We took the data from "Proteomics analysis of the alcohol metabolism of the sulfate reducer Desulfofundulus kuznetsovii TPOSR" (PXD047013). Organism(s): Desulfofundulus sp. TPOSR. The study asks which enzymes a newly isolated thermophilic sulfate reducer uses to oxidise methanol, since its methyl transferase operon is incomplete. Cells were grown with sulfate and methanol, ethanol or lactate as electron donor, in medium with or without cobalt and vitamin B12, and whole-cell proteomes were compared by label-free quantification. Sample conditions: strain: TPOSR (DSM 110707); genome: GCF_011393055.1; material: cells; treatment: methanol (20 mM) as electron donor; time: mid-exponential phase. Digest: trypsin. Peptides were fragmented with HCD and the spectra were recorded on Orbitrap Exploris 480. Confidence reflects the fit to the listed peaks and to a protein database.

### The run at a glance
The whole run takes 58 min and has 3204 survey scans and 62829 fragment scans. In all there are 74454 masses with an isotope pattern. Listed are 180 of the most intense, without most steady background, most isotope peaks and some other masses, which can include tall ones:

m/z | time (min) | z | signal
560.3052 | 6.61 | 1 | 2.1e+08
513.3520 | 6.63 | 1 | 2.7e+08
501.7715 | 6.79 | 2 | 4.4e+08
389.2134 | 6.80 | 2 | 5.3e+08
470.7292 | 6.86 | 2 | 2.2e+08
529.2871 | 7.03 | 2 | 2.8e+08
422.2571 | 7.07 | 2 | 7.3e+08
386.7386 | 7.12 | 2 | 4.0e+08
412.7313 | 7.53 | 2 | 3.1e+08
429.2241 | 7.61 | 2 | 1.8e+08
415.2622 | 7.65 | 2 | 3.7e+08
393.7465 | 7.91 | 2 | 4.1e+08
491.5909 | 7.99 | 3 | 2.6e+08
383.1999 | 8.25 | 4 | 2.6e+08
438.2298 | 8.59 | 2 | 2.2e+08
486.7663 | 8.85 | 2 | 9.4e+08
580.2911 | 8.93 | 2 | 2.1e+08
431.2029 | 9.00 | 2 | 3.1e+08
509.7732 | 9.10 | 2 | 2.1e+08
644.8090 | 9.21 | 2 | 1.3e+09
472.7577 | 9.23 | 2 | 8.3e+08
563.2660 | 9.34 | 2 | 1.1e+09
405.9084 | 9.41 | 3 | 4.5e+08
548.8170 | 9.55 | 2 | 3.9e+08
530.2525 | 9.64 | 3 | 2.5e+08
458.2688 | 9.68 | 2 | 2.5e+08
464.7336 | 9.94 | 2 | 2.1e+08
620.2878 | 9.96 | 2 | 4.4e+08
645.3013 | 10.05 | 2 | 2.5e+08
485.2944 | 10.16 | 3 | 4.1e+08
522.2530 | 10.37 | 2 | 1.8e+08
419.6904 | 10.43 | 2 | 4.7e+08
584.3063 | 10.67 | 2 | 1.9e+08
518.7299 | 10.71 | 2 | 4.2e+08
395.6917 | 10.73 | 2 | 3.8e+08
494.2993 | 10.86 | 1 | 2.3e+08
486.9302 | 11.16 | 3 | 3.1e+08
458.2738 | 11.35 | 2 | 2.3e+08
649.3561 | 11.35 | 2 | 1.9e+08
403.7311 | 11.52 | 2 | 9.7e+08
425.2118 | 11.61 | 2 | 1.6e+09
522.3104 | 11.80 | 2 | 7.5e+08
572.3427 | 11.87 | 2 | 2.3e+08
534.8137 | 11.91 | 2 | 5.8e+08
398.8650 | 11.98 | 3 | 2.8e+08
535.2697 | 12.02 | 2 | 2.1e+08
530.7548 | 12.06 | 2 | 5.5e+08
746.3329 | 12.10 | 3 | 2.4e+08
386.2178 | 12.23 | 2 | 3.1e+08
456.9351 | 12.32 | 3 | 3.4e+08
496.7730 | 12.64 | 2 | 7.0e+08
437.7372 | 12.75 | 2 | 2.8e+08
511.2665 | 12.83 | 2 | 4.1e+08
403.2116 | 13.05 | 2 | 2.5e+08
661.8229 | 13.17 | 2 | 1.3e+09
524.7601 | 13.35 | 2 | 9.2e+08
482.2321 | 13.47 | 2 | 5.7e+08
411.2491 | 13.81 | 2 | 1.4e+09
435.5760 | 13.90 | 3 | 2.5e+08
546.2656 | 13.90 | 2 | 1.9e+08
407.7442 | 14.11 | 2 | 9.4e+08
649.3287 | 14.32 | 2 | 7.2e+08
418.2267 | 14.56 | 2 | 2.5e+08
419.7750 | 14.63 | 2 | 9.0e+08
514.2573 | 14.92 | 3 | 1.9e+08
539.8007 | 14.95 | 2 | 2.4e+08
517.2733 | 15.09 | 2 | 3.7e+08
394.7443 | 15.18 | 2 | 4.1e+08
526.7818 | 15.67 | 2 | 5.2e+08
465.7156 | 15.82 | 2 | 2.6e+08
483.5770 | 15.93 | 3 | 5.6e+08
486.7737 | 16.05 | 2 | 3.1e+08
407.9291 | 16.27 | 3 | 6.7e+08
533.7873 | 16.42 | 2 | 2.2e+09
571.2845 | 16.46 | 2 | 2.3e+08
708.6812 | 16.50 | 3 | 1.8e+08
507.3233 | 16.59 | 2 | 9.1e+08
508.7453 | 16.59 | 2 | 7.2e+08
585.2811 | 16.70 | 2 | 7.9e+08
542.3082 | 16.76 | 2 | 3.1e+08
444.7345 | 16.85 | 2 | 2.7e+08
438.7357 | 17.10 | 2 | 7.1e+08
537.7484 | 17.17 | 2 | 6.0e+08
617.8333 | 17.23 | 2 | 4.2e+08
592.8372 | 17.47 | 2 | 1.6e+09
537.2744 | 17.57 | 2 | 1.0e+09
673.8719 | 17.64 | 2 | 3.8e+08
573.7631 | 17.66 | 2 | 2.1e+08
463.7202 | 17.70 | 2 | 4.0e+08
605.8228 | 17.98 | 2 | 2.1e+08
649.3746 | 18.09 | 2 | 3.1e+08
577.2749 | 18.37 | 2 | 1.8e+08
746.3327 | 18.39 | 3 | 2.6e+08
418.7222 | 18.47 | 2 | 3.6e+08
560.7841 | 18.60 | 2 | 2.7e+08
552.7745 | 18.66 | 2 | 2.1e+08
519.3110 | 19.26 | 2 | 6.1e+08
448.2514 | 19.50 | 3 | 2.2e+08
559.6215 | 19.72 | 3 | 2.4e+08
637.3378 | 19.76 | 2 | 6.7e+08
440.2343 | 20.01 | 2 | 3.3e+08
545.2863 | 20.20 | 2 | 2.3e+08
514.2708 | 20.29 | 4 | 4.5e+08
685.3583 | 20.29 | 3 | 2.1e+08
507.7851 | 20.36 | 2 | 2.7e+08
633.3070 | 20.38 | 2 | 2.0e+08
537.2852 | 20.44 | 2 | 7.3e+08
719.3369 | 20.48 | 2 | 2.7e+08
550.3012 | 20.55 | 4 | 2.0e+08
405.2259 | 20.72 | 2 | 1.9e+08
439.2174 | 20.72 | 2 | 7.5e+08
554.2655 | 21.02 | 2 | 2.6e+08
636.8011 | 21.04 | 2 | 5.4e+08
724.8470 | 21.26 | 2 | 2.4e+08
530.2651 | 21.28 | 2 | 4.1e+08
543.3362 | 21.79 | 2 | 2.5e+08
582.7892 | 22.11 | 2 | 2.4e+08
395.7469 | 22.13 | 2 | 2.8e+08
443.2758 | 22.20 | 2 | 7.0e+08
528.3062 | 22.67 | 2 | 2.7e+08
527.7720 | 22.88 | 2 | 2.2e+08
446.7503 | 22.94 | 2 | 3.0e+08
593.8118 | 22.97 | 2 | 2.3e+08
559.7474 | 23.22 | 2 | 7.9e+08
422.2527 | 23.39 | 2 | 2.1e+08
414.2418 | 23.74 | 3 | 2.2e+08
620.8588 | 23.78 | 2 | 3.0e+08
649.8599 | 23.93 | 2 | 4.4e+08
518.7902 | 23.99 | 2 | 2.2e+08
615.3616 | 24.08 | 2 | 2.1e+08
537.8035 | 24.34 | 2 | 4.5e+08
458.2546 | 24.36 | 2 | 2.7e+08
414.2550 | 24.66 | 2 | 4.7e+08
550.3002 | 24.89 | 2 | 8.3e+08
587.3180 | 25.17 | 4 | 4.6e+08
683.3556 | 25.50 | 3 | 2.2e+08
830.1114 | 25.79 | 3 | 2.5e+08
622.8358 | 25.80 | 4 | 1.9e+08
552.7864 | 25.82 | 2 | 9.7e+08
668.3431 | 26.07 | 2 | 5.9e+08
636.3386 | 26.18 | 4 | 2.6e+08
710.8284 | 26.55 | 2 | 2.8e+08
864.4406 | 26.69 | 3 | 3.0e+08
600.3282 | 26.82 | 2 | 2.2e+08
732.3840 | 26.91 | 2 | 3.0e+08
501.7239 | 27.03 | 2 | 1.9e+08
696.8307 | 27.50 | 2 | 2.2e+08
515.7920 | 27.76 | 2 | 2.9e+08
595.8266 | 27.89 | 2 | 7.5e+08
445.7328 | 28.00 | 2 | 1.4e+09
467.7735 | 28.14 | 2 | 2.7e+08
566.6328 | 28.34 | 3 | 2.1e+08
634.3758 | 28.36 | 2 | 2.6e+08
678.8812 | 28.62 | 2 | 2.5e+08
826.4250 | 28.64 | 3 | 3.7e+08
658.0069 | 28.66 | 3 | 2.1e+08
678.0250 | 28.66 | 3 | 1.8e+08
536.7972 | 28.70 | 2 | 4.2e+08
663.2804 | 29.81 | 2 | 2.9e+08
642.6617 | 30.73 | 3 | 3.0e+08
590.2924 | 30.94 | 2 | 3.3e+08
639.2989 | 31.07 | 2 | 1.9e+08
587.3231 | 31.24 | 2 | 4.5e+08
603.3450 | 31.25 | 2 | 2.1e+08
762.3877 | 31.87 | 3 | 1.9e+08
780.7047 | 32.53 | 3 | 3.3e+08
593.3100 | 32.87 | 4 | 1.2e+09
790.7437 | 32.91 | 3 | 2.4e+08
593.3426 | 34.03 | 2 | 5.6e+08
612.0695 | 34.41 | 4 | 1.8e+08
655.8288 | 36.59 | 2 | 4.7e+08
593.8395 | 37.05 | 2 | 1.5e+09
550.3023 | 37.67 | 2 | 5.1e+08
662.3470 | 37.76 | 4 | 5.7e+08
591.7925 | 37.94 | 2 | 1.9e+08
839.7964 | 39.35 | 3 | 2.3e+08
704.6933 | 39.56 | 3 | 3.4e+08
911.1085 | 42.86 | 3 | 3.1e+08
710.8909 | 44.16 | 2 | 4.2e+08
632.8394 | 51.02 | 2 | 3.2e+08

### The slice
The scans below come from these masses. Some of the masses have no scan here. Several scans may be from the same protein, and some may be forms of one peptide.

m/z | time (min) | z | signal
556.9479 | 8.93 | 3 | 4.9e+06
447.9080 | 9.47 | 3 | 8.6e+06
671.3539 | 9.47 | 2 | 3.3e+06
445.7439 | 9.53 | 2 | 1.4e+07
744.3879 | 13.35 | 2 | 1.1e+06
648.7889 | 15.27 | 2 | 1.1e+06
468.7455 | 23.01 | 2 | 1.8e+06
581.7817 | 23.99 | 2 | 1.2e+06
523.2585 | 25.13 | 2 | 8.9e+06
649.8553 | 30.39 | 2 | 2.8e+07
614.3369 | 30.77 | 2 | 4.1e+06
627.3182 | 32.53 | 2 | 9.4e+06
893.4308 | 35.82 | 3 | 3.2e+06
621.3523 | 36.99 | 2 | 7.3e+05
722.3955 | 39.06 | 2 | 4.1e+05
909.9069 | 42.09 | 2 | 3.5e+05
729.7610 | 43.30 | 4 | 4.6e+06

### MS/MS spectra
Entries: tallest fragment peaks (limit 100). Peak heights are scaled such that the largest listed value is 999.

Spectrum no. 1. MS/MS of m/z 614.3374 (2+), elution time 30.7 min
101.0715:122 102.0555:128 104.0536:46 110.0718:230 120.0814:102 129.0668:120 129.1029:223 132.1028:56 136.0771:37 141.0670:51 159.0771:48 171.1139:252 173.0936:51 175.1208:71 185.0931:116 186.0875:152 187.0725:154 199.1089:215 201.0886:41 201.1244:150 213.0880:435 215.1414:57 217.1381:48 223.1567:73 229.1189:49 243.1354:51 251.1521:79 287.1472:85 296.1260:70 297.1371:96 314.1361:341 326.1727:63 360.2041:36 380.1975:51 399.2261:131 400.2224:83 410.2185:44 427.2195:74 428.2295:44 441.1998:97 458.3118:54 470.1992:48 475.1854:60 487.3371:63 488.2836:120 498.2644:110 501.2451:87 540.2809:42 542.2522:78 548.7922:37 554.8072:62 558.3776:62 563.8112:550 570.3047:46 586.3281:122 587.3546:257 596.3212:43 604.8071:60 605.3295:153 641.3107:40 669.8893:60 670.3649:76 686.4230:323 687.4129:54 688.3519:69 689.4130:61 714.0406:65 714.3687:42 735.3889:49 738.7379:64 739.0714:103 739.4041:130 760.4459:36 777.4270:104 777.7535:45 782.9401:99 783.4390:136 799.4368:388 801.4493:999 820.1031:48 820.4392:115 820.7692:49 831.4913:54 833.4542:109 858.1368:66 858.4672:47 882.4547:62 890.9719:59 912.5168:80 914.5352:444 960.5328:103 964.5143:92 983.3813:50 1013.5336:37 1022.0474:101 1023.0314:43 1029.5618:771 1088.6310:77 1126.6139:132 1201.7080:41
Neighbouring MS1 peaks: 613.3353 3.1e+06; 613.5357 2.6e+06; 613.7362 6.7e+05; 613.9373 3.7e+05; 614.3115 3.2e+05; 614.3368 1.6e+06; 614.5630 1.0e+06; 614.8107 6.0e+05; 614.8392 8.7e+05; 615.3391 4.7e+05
Annotated peaks:
- y1 +L, 132.1028
- y4 +RAE, 488.2836
- y5 +V, 587.3546
- y6 +V, 686.4230
- y7 +D, 801.4493
- y8 +I, 914.5352
- y9 +D, 1029.5618
- y10 +P, 1126.6139
- y10++, 563.8112
- b2 +TP, 199.1089
- b3 +D, 314.1361
- b4 +I, 427.2195
- b5 +D, 542.2522
- b6 +V, 641.3107
- b10++, 548.7922
- y2-H2O, 243.1354
- y7-H2O, 783.4390
- y10-H2O++, 554.8072
- b3-H2O, 296.1260
- a2, 171.1139
- a4, 399.2261
- prec-H2O++, 605.3295
- int. AE-CO, 173.0936
- int. PD-CO, 185.0931
- int. AE, 201.0886
- int. DI-CO, 201.1244
- int. PD, 213.0880
- int. DI, 229.1189
- int. PDI, 326.1727
- int. PDID, 441.1998
- Imm-E, 102.0555
Matches:
#1 TPDIDVVRAEL	confident, 99%
Protein: ATP synthase epsilon chain (atpC, A0A1M6HP96, Desulfofundulus thermosubterraneus)

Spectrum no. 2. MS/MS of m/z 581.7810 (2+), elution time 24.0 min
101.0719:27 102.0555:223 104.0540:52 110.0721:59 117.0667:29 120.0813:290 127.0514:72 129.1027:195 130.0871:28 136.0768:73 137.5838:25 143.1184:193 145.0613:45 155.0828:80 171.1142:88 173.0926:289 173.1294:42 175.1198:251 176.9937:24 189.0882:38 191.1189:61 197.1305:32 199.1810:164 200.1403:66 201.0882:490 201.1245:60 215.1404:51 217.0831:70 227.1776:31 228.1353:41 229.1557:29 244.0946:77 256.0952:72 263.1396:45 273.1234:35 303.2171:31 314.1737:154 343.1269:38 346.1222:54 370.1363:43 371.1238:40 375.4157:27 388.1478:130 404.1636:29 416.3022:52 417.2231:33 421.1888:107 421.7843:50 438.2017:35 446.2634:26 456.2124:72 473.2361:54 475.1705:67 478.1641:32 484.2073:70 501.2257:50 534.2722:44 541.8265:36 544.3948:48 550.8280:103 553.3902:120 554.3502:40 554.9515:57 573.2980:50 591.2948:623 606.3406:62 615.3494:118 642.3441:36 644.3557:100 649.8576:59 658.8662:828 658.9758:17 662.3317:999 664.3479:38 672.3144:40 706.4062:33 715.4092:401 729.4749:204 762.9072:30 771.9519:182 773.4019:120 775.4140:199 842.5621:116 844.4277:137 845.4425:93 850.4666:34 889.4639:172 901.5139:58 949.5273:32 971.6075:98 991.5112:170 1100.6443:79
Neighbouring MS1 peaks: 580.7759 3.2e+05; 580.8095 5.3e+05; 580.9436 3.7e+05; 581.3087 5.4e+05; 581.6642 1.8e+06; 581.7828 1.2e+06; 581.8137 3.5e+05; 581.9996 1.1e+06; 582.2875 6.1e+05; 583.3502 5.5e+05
Annotated peaks:
- y1 +R, 175.1198
- y3 +MD, 421.1888
- y4 +I, 534.2722
- y5 +G, 591.2948
- y6 +A, 662.3317
- y7 +I, 775.4140
- y8 +N, 889.4639
- b2 +GS, 145.0613
- b4 +EN, 388.1478
- y2-NH3, 273.1234
- y3-NH3, 404.1636
- b2-H2O, 127.0514
- b3-H2O, 256.0952
- b4-H2O, 370.1363
- b4-NH3, 371.1238
- b5-NH3, 484.2073
- a2, 117.0667
- Imm-E, 102.0555
- Imm-M, 104.0540
Matches:
#1 GSENIAGIMDR	leaning, 65%
#2 GSENIAGLMDR	doubtful, 35%
I/L variants: identical fragment masses.
Protein: Protein translocase subunit SecA (secA, A0A1M6BYY3, Desulfofundulus thermosubterraneus)

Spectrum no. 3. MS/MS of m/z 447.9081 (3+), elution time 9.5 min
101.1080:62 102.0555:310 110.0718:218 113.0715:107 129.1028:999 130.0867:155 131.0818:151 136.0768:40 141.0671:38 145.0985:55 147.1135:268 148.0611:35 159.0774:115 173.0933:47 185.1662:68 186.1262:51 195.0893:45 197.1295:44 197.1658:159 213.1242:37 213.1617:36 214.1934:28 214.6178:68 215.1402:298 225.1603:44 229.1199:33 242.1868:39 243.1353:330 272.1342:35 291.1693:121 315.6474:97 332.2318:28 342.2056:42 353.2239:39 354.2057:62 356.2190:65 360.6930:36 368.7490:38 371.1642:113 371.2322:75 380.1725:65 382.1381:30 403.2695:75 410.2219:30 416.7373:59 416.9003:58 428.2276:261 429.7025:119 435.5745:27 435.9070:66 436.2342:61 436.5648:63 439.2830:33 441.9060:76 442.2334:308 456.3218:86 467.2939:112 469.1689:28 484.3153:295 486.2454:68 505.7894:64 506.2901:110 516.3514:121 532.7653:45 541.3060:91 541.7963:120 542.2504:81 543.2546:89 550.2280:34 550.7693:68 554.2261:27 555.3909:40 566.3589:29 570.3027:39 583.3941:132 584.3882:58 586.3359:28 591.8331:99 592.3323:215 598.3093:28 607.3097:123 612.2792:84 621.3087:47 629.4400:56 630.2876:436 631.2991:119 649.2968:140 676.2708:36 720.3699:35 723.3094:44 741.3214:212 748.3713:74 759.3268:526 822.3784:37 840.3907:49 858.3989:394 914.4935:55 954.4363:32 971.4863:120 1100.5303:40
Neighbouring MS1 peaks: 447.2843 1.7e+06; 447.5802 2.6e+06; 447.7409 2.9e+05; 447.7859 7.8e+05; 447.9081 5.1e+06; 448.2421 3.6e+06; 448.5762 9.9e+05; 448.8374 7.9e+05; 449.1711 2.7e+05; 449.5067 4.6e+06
Annotated peaks:
- y1 +K, 147.1135
- y3 +GS, 291.1693
- y4 +H, 428.2276
- y4++, 214.6178
- y5 +D, 543.2546
- y5++, 272.1342
- y6 +S, 630.2876
- y6++, 315.6474
- y7 +E, 759.3268
- y7++, 380.1725
- y8 +V, 858.3989
- y8++, 429.7025
- y9 +I, 971.4863
- y9++, 486.2454
- y10 +E, 1100.5303
- y10++, 550.7693
- y11++ +I, 607.3097
- b2 +KI, 242.1868
- b3 +E, 371.2322
- b4 +I, 484.3153
- b8, 914.4935
- b11++ +HGS, 598.3093
- y1-H2O, 129.1028
- y1-NH3, 130.0867
- y4-H2O, 410.2219
- y6-H2O, 612.2792
- y7-H2O, 741.3214
- y7-H2O++, 371.1642
- y8-H2O, 840.3907
- y10-NH3++, 542.2504
- b2-NH3, 225.1603
- b3-H2O, 353.2239
- b3-NH3, 354.2057
- b4-NH3, 467.2939
- b5-NH3, 566.3589
- a1, 101.1080
- a2, 214.1934
- a4, 456.3218
- prec-H2O+++, 441.9060
- prec-NH3+++, 442.2334
- int. IV-CO, 185.1662
- int. HG, 195.0893
- int. IV, 213.1617
- int. IE-CO, 215.1402
- int. VE, 229.1199
- int. IE, 243.1353
- int. EIV, 342.2056
- int. IEI, 356.2190
- int. ESDH, 469.1689
- Imm-E, 102.0555
- Imm-H, 110.0718
Matches:
#1 KIEIVESDHGSK	confident, 99%
Protein: Branched-chain amino acid transport system substrate-binding protein (SAMN02745219_00112, A0A1M6ADM6, Desulfofundulus thermosubterraneus)

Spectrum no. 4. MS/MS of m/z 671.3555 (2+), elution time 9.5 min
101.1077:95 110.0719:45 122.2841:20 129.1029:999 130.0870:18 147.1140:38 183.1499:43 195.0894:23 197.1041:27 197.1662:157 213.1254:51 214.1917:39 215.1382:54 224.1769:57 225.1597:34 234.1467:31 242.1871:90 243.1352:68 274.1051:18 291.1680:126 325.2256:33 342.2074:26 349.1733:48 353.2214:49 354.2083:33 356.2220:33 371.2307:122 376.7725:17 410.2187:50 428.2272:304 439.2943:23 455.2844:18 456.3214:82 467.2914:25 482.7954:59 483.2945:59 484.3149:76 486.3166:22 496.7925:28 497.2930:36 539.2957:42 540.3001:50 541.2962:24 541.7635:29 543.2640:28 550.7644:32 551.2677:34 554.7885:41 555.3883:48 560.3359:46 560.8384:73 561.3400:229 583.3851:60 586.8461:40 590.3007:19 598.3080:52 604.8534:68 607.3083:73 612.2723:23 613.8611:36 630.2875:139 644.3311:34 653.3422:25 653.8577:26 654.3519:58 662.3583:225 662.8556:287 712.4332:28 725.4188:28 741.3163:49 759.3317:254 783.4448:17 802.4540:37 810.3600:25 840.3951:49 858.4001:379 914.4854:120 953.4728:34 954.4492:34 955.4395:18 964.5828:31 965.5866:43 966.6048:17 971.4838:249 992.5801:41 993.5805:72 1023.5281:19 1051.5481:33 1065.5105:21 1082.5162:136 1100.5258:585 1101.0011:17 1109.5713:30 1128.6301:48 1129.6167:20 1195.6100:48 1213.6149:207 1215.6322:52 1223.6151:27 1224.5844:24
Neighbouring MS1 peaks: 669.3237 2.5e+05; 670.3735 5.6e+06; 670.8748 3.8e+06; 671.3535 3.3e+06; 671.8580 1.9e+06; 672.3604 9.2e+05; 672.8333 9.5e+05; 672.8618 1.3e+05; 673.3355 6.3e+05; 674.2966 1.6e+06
The same neutral mass as scan 3, at another charge and at about the same time. Recurring here: that scan's y4, y6, y7, y8, y9, y10, y10++ and y11++.
Annotated peaks:
- y1 +K, 147.1140
- y2 +S, 234.1467
- y3 +G, 291.1680
- y4 +H, 428.2272
- y6 +SD, 630.2875
- y7 +E, 759.3317
- y8 +V, 858.4001
- y9 +I, 971.4838
- y10 +E, 1100.5258
- y10++, 550.7644
- y11 +I, 1213.6149
- y11++, 607.3083
- b2 +KI, 242.1871
- b3 +E, 371.2307
- b4 +I, 484.3149
- b5 +V, 583.3851
- b6 +E, 712.4332
- b8 +SD, 914.4854
- b9 +H, 1051.5481
- b10++ +G, 554.7885
- b11 +S, 1195.6100
- b11++, 598.3080
- y1-H2O, 129.1029
- y1-NH3, 130.0870
- y4-H2O, 410.2187
- y6-H2O, 612.2723
- y7-H2O, 741.3163
- y8-H2O, 840.3951
- y9-H2O, 953.4728
- y9-NH3, 954.4492
- y10-H2O, 1082.5162
- y10-H2O++, 541.7635
- b2-H2O, 224.1769
- b2-NH3, 225.1597
- b3-H2O, 353.2214
- b3-NH3, 354.2083
- b4-NH3, 467.2914
- a1, 101.1077
- a2, 214.1917
- a4, 456.3214
- a5, 555.3883
- prec-H2O++, 662.3583
- int. HG, 195.0894
- int. IE-CO, 215.1382
- int. IE, 243.1352
- int. IEI, 356.2220
- Imm-H, 110.0719
- y10++ isotope, 551.2677
- prec-H2O++ isotope, 662.8556
Matches:
#1 KIEIVESDHGSK	confident, 99%
Protein: Branched-chain amino acid transport system substrate-binding protein (SAMN02745219_00112, A0A1M6ADM6, Desulfofundulus thermosubterraneus)

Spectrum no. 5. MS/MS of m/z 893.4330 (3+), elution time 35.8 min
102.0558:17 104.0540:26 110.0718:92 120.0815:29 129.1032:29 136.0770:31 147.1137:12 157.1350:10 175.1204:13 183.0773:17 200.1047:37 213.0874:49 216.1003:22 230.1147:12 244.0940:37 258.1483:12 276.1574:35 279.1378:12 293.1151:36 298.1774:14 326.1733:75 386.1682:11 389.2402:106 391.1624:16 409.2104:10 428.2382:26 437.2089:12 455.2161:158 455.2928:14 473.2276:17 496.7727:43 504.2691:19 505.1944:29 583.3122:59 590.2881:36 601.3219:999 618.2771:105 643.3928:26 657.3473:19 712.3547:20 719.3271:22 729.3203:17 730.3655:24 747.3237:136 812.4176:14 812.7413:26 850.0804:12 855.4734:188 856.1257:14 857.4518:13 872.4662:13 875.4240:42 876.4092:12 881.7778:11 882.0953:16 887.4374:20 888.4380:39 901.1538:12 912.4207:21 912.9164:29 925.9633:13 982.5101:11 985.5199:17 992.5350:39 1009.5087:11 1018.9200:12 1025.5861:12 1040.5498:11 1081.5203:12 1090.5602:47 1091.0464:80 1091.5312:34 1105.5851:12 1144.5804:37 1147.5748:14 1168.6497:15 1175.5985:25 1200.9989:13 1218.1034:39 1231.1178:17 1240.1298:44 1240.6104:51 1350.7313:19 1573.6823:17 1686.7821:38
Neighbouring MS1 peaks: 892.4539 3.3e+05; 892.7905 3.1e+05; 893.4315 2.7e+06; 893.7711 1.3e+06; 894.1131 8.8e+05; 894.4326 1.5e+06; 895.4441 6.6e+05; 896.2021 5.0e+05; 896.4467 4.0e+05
Annotated peaks:
- y1 +R, 175.1204
- y5, 643.3928
- y7 +PD, 855.4734
- y7++, 428.2382
- y8 +H, 992.5350
- y8++, 496.7727
- y19++, 1144.5804
- y20++ +F, 1218.1034
- b2 +NE, 244.0940
- b3 +F, 391.1624
- b13, 1573.6823
- b14 +I, 1686.7821
- b15++ +H, 912.4207
- a2, 216.1003
- prec-H2O+++, 887.4374
- Imm-E, 102.0558
- Imm-M, 104.0540
- Imm-H, 110.0718
- Imm-F, 120.0815
- Imm-Y, 136.0770
- b15++ isotope, 912.9164
Matches:
#1 NEFGFDYLRDNMAIHPDQLVQR	tentative, 50%
#2 NEFGFDYLRDNMALHPDQLVQR	doubtful, 25%
I/L variants: identical fragment masses.
Protein: Protein translocase subunit SecA (secA, A0A1M6BYY3, Desulfofundulus thermosubterraneus), if the peptide is right

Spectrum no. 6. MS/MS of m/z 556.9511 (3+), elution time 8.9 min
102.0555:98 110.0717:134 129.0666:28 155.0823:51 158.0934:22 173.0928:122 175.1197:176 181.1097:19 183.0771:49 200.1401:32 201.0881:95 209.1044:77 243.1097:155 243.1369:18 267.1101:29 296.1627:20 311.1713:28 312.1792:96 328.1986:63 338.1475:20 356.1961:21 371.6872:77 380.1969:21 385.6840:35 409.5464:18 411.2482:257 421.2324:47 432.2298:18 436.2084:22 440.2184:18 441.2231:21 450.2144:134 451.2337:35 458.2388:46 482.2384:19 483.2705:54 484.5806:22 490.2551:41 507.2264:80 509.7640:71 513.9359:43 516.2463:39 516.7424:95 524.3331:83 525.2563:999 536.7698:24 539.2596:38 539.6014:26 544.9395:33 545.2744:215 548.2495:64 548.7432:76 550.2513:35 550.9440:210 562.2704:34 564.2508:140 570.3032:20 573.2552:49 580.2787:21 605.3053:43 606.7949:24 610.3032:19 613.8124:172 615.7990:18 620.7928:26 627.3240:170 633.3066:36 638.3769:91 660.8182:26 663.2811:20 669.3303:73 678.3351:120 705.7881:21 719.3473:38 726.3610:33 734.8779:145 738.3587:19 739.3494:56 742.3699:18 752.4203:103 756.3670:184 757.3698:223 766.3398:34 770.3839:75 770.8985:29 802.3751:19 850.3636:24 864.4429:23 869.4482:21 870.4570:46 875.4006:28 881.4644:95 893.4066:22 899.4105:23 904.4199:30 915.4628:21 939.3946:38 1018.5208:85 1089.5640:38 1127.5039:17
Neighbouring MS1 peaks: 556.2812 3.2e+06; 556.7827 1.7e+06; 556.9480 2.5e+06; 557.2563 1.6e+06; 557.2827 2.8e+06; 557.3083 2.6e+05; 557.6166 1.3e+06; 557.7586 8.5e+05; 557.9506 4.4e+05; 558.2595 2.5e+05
Annotated peaks:
- y1 +R, 175.1197
- y2 +H, 312.1792
- y3 +V, 411.2482
- y4 +I, 524.3331
- y5 +N, 638.3769
- y6 +N, 752.4203
- y7 +E, 881.4644
- y8 +H, 1018.5208
- y8++, 509.7640
- y9 +A, 1089.5640
- y10++ +H, 613.8124
- y11++ +E, 678.3351
- y12++ +L, 734.8779
- y12+++, 490.2551
- y13+++ +A, 513.9359
- b2 +EA, 201.0881
- b5 +LEH, 580.2787
- b10++, 573.2552
- y1-NH3, 158.0934
- y7-NH3, 864.4429
- y7-H2O++, 432.2298
- y9-NH3++, 536.7698
- y10-NH3++, 605.3053
- y11-H2O++, 669.3303
- y12-NH3++, 726.3610
- b2-H2O, 183.0771
- b3-H2O, 296.1627
- b5-H2O, 562.2704
- b6-H2O, 633.3066
- b7-H2O++, 385.6840
- b8-H2O, 899.4105
- b9-H2O++, 507.2264
- b10-H2O++, 564.2508
- b11-H2O++, 620.7928
- b13-NH3++, 739.3494
- a1, 102.0555
- a2, 173.0928
- prec-H2O+++, 550.9440
- int. HA-CO, 181.1097
- int. HA, 209.1044
- int. LE, 243.1369
- int. EH, 267.1101
- int. EHA, 338.1475
- int. LEH, 380.1969
- int. ALEH, 451.2337
- Imm-H, 110.0717
Matches:
#1 EALEHAHENNIVHR	fairly confident, 90%
Protein: non-specific serine/threonine protein kinase (pknB, A0A6N7IVQ8, Desulfofundulus thermobenzoicus)

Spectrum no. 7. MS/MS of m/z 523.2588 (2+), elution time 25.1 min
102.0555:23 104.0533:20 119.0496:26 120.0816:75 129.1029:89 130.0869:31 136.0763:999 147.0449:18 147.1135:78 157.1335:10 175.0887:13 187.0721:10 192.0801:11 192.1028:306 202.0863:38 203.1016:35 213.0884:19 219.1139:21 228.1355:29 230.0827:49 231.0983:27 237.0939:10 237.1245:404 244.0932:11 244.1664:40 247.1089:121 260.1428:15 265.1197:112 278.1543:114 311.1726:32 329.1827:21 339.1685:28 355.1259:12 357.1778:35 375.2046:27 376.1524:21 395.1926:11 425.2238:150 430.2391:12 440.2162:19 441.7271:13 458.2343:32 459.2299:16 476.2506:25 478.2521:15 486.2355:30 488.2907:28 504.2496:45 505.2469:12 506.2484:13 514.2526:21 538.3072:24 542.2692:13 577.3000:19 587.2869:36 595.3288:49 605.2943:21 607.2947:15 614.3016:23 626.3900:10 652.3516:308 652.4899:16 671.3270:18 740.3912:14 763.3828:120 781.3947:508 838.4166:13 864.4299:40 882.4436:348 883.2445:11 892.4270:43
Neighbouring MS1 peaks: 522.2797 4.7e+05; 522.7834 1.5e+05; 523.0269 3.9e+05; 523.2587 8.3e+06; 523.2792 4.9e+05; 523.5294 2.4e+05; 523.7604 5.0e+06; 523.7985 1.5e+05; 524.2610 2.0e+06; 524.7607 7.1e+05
Annotated peaks:
- y1 +K, 147.1135
- y2 +M, 278.1543
- y3 +F, 425.2238
- y4 +L, 538.3072
- y5 +G, 595.3288
- y6 +G, 652.3516
- y7 +E, 781.3947
- y8 +T, 882.4436
- y8++, 441.7271
- b2 +YT, 265.1197
- y1-H2O, 129.1029
- y1-NH3, 130.0869
- y2-H2O, 260.1428
- y7-H2O, 763.3828
- y8-H2O, 864.4299
- b2-H2O, 247.1089
- b3-H2O, 376.1524
- a2, 237.1245
- prec-H2O++, 514.2526
- int. EG, 187.0721
- int. TE-CO, 203.1016
- int. TE-H2O, 213.0884
- int. GGL, 228.1355
- int. TE, 231.0983
- int. EGG, 244.0932
- int. EGGL, 357.1778
- int. GGLF, 375.2046
- Imm-E, 102.0555
- Imm-M, 104.0533
- Imm-F, 120.0816
- Imm-Y, 136.0763
Matches:
#1 YTEGGLFMK	confident, 99%
Protein: Branched-chain amino acid transport system substrate-binding protein (SAMN02745219_00112, A0A1M6ADM6, Desulfofundulus thermosubterraneus)

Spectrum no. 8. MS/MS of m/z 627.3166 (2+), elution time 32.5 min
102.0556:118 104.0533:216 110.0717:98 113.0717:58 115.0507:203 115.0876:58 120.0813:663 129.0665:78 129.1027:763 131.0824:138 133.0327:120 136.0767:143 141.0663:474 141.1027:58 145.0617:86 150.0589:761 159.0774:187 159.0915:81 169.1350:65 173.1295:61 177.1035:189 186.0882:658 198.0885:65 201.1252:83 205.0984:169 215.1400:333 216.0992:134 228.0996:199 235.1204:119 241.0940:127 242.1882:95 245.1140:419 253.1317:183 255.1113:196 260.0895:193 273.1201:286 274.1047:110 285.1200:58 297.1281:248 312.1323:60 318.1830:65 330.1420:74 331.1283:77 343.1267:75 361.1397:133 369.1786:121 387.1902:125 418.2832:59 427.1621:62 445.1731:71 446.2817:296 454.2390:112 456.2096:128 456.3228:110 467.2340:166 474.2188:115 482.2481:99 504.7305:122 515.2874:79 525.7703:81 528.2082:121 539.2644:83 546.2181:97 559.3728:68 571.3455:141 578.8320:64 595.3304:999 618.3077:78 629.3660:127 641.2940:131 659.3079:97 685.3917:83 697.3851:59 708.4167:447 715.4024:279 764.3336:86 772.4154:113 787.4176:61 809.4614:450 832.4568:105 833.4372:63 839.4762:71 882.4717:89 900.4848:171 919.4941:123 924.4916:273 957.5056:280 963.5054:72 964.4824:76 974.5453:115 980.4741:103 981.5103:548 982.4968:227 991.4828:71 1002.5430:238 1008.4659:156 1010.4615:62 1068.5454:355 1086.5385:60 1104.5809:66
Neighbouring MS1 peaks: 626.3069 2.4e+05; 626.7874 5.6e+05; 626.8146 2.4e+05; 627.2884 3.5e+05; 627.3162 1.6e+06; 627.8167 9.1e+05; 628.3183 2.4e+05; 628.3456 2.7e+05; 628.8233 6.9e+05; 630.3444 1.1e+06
Annotated peaks:
- y1 +M, 150.0589
- y2 +F, 297.1281
- y4 +IG, 467.2340
- y5 +K, 595.3304
- y6 +I, 708.4167
- y7 +T, 809.4614
- y8 +D, 924.4916
- y9 +G, 981.5103
- y10 +S, 1068.5454
- b2 +GG, 115.0507
- b3 +A, 186.0882
- b4 +S, 273.1201
- b5 +G, 330.1420
- b6 +D, 445.1731
- b7 +T, 546.2181
- b8 +I, 659.3079
- b10 +KI, 900.4848
- b11 +G, 957.5056
- b12 +F, 1104.5809
- y8-NH3++, 454.2390
- y9-H2O, 963.5054
- y9-NH3, 964.4824
- y10-H2O++, 525.7703
- b4-H2O, 255.1113
- b5-H2O, 312.1323
- b6-H2O, 427.1621
- b7-H2O, 528.2082
- b8-H2O, 641.2940
- b10-H2O, 882.4717
- prec-H2O++, 618.3077
- int. GA, 129.0665
- int. AS-CO, 131.0824
- int. AS-H2O, 141.0663
- int. SG, 145.0617
- int. AS, 159.0774
- int. GF-CO, 177.1035
- int. GAS-H2O, 198.0885
- int. GF, 205.0984
- int. TI, 215.1400
- int. GAS, 216.0992
- int. IK, 242.1882
- int. SGD, 260.0895
- int. GDT, 274.1047
- int. IGF, 318.1830
- int. ASGD, 331.1283
- int. SGDT, 361.1397
- int. GDTI, 387.1902
- int. KIGF, 446.2817
- int. TIKI, 456.3228
- Imm-M, 104.0533
- Imm-F, 120.0813
Matches:
#1 GGASGDTIKIGFM	confident, 99%
Protein: Branched-chain amino acid transport system substrate-binding protein (SAMN02745219_00112, A0A1M6ADM6, Desulfofundulus thermosubterraneus)

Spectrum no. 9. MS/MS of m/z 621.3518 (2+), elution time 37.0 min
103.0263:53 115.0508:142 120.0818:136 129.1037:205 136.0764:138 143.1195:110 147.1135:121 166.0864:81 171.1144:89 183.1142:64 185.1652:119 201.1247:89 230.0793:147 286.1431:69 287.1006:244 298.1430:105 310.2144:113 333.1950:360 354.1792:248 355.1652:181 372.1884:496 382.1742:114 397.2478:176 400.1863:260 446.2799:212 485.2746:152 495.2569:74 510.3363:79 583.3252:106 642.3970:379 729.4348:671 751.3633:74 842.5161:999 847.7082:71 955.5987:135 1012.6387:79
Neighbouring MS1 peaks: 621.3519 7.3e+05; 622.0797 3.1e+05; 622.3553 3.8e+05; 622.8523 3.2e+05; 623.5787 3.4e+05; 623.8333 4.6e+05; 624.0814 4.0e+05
Annotated peaks:
- y1 +K, 147.1135
- y2 +W, 333.1950
- y3 +L, 446.2799
- y5 +PV, 642.3970
- y6 +S, 729.4348
- y7 +L, 842.5161
- y8 +L, 955.5987
- y9 +G, 1012.6387
- b2 +GG, 115.0508
- b3 +D, 230.0793
- b4 +G, 287.1006
- b5 +L, 400.1863
- y1-H2O, 129.1037
- b5-H2O, 382.1742
- b6-H2O, 495.2569
- a5, 372.1884
- int. GL-CO, 143.1195
- int. GL, 171.1144
- int. LS-H2O, 183.1142
- int. LS, 201.1247
- int. DGL, 286.1431
- int. PVL, 310.2144
- int. LSPV, 397.2478
Matches:
#1 GGDGLLSPVLWK	confident, 99%
Protein: Branched-chain amino acid transport system substrate-binding protein (SAMN02745219_00112, A0A1M6ADM6, Desulfofundulus thermosubterraneus)

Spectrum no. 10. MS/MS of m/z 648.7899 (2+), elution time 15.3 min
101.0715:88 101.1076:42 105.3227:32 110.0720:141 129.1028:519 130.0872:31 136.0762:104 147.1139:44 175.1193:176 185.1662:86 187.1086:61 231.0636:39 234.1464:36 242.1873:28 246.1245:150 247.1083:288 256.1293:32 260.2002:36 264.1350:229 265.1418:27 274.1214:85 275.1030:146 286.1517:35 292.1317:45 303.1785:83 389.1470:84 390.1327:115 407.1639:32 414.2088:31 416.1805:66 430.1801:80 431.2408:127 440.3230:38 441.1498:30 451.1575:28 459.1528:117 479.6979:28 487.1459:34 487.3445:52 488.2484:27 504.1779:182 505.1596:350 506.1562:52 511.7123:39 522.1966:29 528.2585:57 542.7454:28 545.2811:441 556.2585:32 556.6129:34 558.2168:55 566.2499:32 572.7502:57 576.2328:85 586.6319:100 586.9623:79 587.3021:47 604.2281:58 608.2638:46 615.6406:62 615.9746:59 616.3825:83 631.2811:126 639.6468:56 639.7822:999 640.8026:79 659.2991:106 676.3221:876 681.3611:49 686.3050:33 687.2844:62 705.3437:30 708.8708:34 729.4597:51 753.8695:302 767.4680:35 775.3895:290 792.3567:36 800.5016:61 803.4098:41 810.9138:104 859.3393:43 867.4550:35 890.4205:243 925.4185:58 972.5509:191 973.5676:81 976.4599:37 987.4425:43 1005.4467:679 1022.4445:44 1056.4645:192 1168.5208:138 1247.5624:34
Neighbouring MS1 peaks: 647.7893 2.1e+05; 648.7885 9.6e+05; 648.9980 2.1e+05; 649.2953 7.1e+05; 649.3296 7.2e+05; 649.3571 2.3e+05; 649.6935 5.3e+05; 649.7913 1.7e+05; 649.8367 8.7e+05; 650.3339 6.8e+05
Annotated peaks:
- y1 +R, 175.1193
- y2 +Q, 303.1785
- y3 +Q, 431.2408
- y4 +N, 545.2811
- y5 +M, 676.3221
- y6 +V, 775.3895
- y7 +D, 890.4205
- y8 +D, 1005.4467
- y9 +Y, 1168.5208
- b2 +QY, 292.1317
- b3 +D, 407.1639
- y2-NH3, 286.1517
- y3-NH3, 414.2088
- y4-NH3, 528.2585
- y5-NH3, 659.2991
- y8-H2O, 987.4425
- b2-H2O, 274.1214
- b2-NH3, 275.1030
- b3-H2O, 389.1470
- b3-NH3, 390.1327
- b4-H2O, 504.1779
- b4-NH3, 505.1596
- b5-NH3, 604.2281
- a1, 101.0715
- a2, 264.1350
- prec-H2O++, 639.7822
- int. DD, 231.0636
- Imm-Y, 136.0762
Matches:
#1 QYDDVMNQQR	confident, 99%
Protein: Protein translocase subunit SecA (secA, A0A1M6BYY3, Desulfofundulus thermosubterraneus)

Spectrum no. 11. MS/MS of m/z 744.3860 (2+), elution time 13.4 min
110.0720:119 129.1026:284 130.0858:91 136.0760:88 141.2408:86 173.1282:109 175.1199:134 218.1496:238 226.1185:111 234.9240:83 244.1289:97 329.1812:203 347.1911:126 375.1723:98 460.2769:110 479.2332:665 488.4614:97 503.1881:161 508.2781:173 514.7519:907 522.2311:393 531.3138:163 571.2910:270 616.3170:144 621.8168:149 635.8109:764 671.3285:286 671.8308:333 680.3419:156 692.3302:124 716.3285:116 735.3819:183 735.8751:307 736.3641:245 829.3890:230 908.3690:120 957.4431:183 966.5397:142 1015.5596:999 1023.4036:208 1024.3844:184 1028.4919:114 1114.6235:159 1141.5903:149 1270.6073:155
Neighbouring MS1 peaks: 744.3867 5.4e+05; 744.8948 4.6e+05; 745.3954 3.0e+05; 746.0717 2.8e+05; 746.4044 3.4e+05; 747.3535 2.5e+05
Annotated peaks:
- y2 +AK, 218.1496
- y3 +E, 347.1911
- y4 +I, 460.2769
- y5 +A, 531.3138
- y9, 966.5397
- b4, 522.2311
- b6 +GL, 692.3302
- b7 +H, 829.3890
- b8 +Q, 957.4431
- b8++, 479.2332
- b9 +A, 1028.4919
- b9++, 514.7519
- b10 +I, 1141.5903
- b10++, 571.2910
- b11 +E, 1270.6073
- b11++, 635.8109
- b12++ +A, 671.3285
- y1-H2O, 129.1026
- y1-NH3, 130.0858
- y3-H2O, 329.1812
- prec-H2O++, 735.3819
- prec-NH3++, 735.8751
- Imm-H, 110.0720
- Imm-Y, 136.0760
- b12++ isotope, 671.8308
Matches:
#1 RYSDGLHQAIEAK	confident, 99%
Protein: Protein translocase subunit SecA (secA, A0A1M6BYY3, Desulfofundulus thermosubterraneus)

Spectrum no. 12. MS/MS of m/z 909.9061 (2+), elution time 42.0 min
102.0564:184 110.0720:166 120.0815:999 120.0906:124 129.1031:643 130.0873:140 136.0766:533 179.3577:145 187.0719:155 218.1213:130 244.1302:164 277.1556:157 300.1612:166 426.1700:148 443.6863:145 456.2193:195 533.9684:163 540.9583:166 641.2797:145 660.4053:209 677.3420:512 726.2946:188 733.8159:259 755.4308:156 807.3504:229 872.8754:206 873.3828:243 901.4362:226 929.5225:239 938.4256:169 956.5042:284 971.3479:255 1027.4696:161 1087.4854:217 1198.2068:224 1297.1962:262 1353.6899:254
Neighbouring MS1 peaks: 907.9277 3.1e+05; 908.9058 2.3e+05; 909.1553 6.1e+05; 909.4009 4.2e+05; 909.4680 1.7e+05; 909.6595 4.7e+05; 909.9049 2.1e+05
Annotated peaks: none made
Matches: no reliable match

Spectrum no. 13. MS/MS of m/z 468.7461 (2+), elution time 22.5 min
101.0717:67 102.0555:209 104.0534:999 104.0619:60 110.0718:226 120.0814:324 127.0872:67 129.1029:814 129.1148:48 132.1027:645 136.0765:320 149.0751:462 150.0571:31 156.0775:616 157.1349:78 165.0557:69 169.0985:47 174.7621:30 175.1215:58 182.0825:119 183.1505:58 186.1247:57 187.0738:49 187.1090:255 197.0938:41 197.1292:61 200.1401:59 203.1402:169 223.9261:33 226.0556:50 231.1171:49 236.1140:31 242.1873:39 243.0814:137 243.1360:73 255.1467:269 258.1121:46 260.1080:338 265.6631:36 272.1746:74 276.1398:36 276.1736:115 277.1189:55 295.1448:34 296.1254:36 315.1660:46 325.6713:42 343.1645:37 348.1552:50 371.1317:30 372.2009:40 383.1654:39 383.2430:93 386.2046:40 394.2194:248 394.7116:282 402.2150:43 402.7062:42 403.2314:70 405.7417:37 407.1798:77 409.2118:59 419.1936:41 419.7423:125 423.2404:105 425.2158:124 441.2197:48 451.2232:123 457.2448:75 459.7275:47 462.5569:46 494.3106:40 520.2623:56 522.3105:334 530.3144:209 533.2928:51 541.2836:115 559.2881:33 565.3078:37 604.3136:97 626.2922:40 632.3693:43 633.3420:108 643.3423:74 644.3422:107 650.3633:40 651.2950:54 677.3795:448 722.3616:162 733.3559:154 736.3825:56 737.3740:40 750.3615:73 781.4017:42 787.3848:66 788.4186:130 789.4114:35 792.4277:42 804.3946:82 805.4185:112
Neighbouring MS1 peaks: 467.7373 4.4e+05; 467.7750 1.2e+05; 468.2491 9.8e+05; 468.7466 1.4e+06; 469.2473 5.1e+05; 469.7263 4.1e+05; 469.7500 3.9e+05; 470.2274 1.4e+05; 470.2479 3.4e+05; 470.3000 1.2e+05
Annotated peaks:
- y1 +H, 156.0775
- y2 +V, 255.1467
- y3 +K, 383.2430
- y4 +F, 530.3144
- y4++, 265.6631
- y5 +F, 677.3795
- y6++ +Q, 403.2314
- b2 +MQ, 260.1080
- b3 +F, 407.1798
- b6 +FKV, 781.4017
- y6-NH3, 788.4186
- y6-NH3++, 394.7116
- b2-NH3, 243.0814
- int. FFK, 423.2404
- int. FFKV, 522.3105
- Imm-Q, 101.0717
- Imm-M, 104.0534
- Imm-H, 110.0718
- Imm-F, 120.0814
Matches:
#1 MQFFKVH	fairly confident, 95%
Protein: Diaminopimelate epimerase (dapF, A0A1M6BQT5, Desulfofundulus thermosubterraneus)

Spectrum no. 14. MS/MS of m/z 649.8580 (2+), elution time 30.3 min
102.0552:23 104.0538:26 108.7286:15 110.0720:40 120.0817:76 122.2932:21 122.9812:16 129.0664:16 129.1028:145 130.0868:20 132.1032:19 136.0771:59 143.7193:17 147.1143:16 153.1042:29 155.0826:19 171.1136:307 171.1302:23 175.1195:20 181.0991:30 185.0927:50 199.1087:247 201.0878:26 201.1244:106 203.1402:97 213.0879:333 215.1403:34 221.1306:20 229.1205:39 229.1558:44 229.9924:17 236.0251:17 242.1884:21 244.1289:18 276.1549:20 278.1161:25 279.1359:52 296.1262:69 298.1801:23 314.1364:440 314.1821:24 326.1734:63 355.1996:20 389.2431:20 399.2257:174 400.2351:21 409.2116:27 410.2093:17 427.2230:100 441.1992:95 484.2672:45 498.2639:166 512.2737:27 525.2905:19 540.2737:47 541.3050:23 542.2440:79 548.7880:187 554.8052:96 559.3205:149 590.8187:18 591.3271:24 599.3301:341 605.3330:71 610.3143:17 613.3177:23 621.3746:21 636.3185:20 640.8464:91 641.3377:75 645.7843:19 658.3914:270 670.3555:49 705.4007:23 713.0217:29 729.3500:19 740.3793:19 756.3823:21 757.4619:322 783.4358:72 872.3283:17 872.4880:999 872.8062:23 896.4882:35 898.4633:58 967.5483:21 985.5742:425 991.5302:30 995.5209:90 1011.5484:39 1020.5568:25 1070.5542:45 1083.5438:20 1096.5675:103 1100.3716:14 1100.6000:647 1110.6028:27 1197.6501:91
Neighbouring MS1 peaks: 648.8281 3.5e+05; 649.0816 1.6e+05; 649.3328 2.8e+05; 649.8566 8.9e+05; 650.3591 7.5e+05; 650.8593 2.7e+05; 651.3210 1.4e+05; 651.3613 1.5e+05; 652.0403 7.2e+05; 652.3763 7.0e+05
Compared with scan 1, this peptide measures about 71.04 Da heavier. Recurring here: that scan's b2, b3, b4, b5 and b10++. Shifted by that mass: that scan's y1 to 203.1402 (y2 here), y4 to 559.3205 (y5 here), y5 to 658.3914 (y6 here), y6 to 757.4619 (y7 here), y7 to 872.4880 (y8 here).
Annotated peaks:
- y2 +LA, 203.1402
- y5 +RAE, 559.3205
- y6 +V, 658.3914
- y7 +V, 757.4619
- y8 +D, 872.4880
- y9 +I, 985.5742
- y10 +D, 1100.6000
- y11 +P, 1197.6501
- y11++, 599.3301
- b2 +TP, 199.1087
- b3 +D, 314.1364
- b4 +I, 427.2230
- b5 +D, 542.2440
- b7 +VV, 740.3793
- b8 +R, 896.4882
- b9++ +A, 484.2672
- b10 +E, 1096.5675
- b10++, 548.7880
- b11++ +L, 605.3330
- y11-NH3++, 590.8187
- b2-H2O, 181.0991
- b3-H2O, 296.1262
- b4-H2O, 409.2116
- b10-NH3++, 540.2737
- a2, 171.1136
- a4, 399.2257
- prec-H2O++, 640.8464
- prec-NH3++, 641.3377
- int. PD-CO, 185.0927
- int. AE, 201.0878
- int. DI-CO, 201.1244
- int. PD, 213.0879
- int. DI, 229.1205
- int. PDI, 326.1734
- int. PDID, 441.1992
- Imm-E, 102.0552
Matches:
#1 TPDIDVVRAELA	confident, 99%
Protein: ATP synthase epsilon chain (atpC, A0A1M6HP96, Desulfofundulus thermosubterraneus)

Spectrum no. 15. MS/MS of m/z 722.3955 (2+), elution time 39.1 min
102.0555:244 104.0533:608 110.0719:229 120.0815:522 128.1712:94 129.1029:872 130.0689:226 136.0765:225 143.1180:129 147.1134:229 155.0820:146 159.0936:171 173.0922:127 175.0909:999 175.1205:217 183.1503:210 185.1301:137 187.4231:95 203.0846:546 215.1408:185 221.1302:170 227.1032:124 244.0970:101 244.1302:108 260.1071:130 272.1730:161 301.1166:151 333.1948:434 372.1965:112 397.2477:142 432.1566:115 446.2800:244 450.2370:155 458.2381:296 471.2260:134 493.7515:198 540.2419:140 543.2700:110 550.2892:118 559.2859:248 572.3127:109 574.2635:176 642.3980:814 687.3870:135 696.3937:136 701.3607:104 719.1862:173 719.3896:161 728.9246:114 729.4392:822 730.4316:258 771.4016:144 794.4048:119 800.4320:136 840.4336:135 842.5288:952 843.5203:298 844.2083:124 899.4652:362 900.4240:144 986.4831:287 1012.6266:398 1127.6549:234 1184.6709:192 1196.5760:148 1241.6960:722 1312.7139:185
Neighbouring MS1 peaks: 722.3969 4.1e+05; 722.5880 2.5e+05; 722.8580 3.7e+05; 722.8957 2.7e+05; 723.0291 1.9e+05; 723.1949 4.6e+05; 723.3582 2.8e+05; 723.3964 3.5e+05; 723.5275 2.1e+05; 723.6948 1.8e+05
Relative to scan 9, the neutral mass is about 202.09 Da heavier. Shared peaks include scan 9's y1, y2, y3, y5, y6, y7 and y9. Shifted by that mass: that scan's b3 to 432.1566 (b5 here).
Annotated peaks:
- y1 +K, 147.1134
- y2 +W, 333.1948
- y3 +L, 446.2800
- y5 +PV, 642.3980
- y6 +S, 729.4392
- y7 +L, 842.5288
- y9 +GL, 1012.6266
- y10 +D, 1127.6549
- y11 +G, 1184.6709
- y12 +G, 1241.6960
- y13 +A, 1312.7139
- b2 +MA, 203.0846
- b3 +G, 260.1071
- b5 +GD, 432.1566
- y1-H2O, 129.1029
- a2, 175.0909
- int. AGGD, 301.1166
- int. LSPV, 397.2477
- Imm-M, 104.0533
- Imm-W, 159.0936
Matches:
#1 MAGGDGLLSPVLWK	fairly confident, 90%
Protein: Branched-chain amino acid transport system substrate-binding protein (SAMN02745219_00112, A0A1M6ADM6, Desulfofundulus thermosubterraneus)

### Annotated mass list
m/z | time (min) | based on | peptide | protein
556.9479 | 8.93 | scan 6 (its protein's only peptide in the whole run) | EALEHAHENNIVHR | pknB (rests on one peptide)
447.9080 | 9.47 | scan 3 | KIEIVESDHGSK | Branched-chain amino acid transport system substrate-binding protein (A0A1M6ADM6)
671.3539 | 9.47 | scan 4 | KIEIVESDHGSK | Branched-chain amino acid transport system substrate-binding protein (A0A1M6ADM6)
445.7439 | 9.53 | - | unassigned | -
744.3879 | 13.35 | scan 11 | RYSDGLHQAIEAK | secA
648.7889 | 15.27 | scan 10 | QYDDVMNQQR | secA
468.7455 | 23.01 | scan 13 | MQFFKVH | dapF
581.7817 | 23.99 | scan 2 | GSENIAGIMDR (I or L uncertain) | secA
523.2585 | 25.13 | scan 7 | YTEGGLFMK | Branched-chain amino acid transport system substrate-binding protein (A0A1M6ADM6)
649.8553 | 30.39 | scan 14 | TPDIDVVRAELA | atpC
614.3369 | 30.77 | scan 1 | TPDIDVVRAEL | atpC
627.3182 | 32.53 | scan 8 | GGASGDTIKIGFM | Branched-chain amino acid transport system substrate-binding protein (A0A1M6ADM6)
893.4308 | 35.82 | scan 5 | NEFGFDYLRDNMAIHPDQLVQR (uncertain) | secA, if the peptide is right
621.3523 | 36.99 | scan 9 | GGDGLLSPVLWK | Branched-chain amino acid transport system substrate-binding protein (A0A1M6ADM6)
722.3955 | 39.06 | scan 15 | MAGGDGLLSPVLWK | Branched-chain amino acid transport system substrate-binding protein (A0A1M6ADM6)
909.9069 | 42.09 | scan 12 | unassigned | -
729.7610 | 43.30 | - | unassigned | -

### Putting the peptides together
- Scans 1 and 14: 2 peptides of ATP synthase epsilon chain (atpC, A0A1M6HP96, Desulfofundulus thermosubterraneus). These scans cover residues 110-121 of its 133 residues.
- Scans 2, 10 and 11: 3 peptides of Protein translocase subunit SecA (secA, A0A1M6BYY3, Desulfofundulus thermosubterraneus). These scans cover residues 328-340, 594-604 and 642-651 of its 879 residues. Scan 5 may belong here too.
- Scans 3, 4, 7, 8, 9 and 15: 5 peptides of Branched-chain amino acid transport system substrate-binding protein (SAMN02745219_00112, A0A1M6ADM6, Desulfofundulus thermosubterraneus). These scans cover residues 38-50, 85-96, 246-254 and 265-278 of its 402 residues.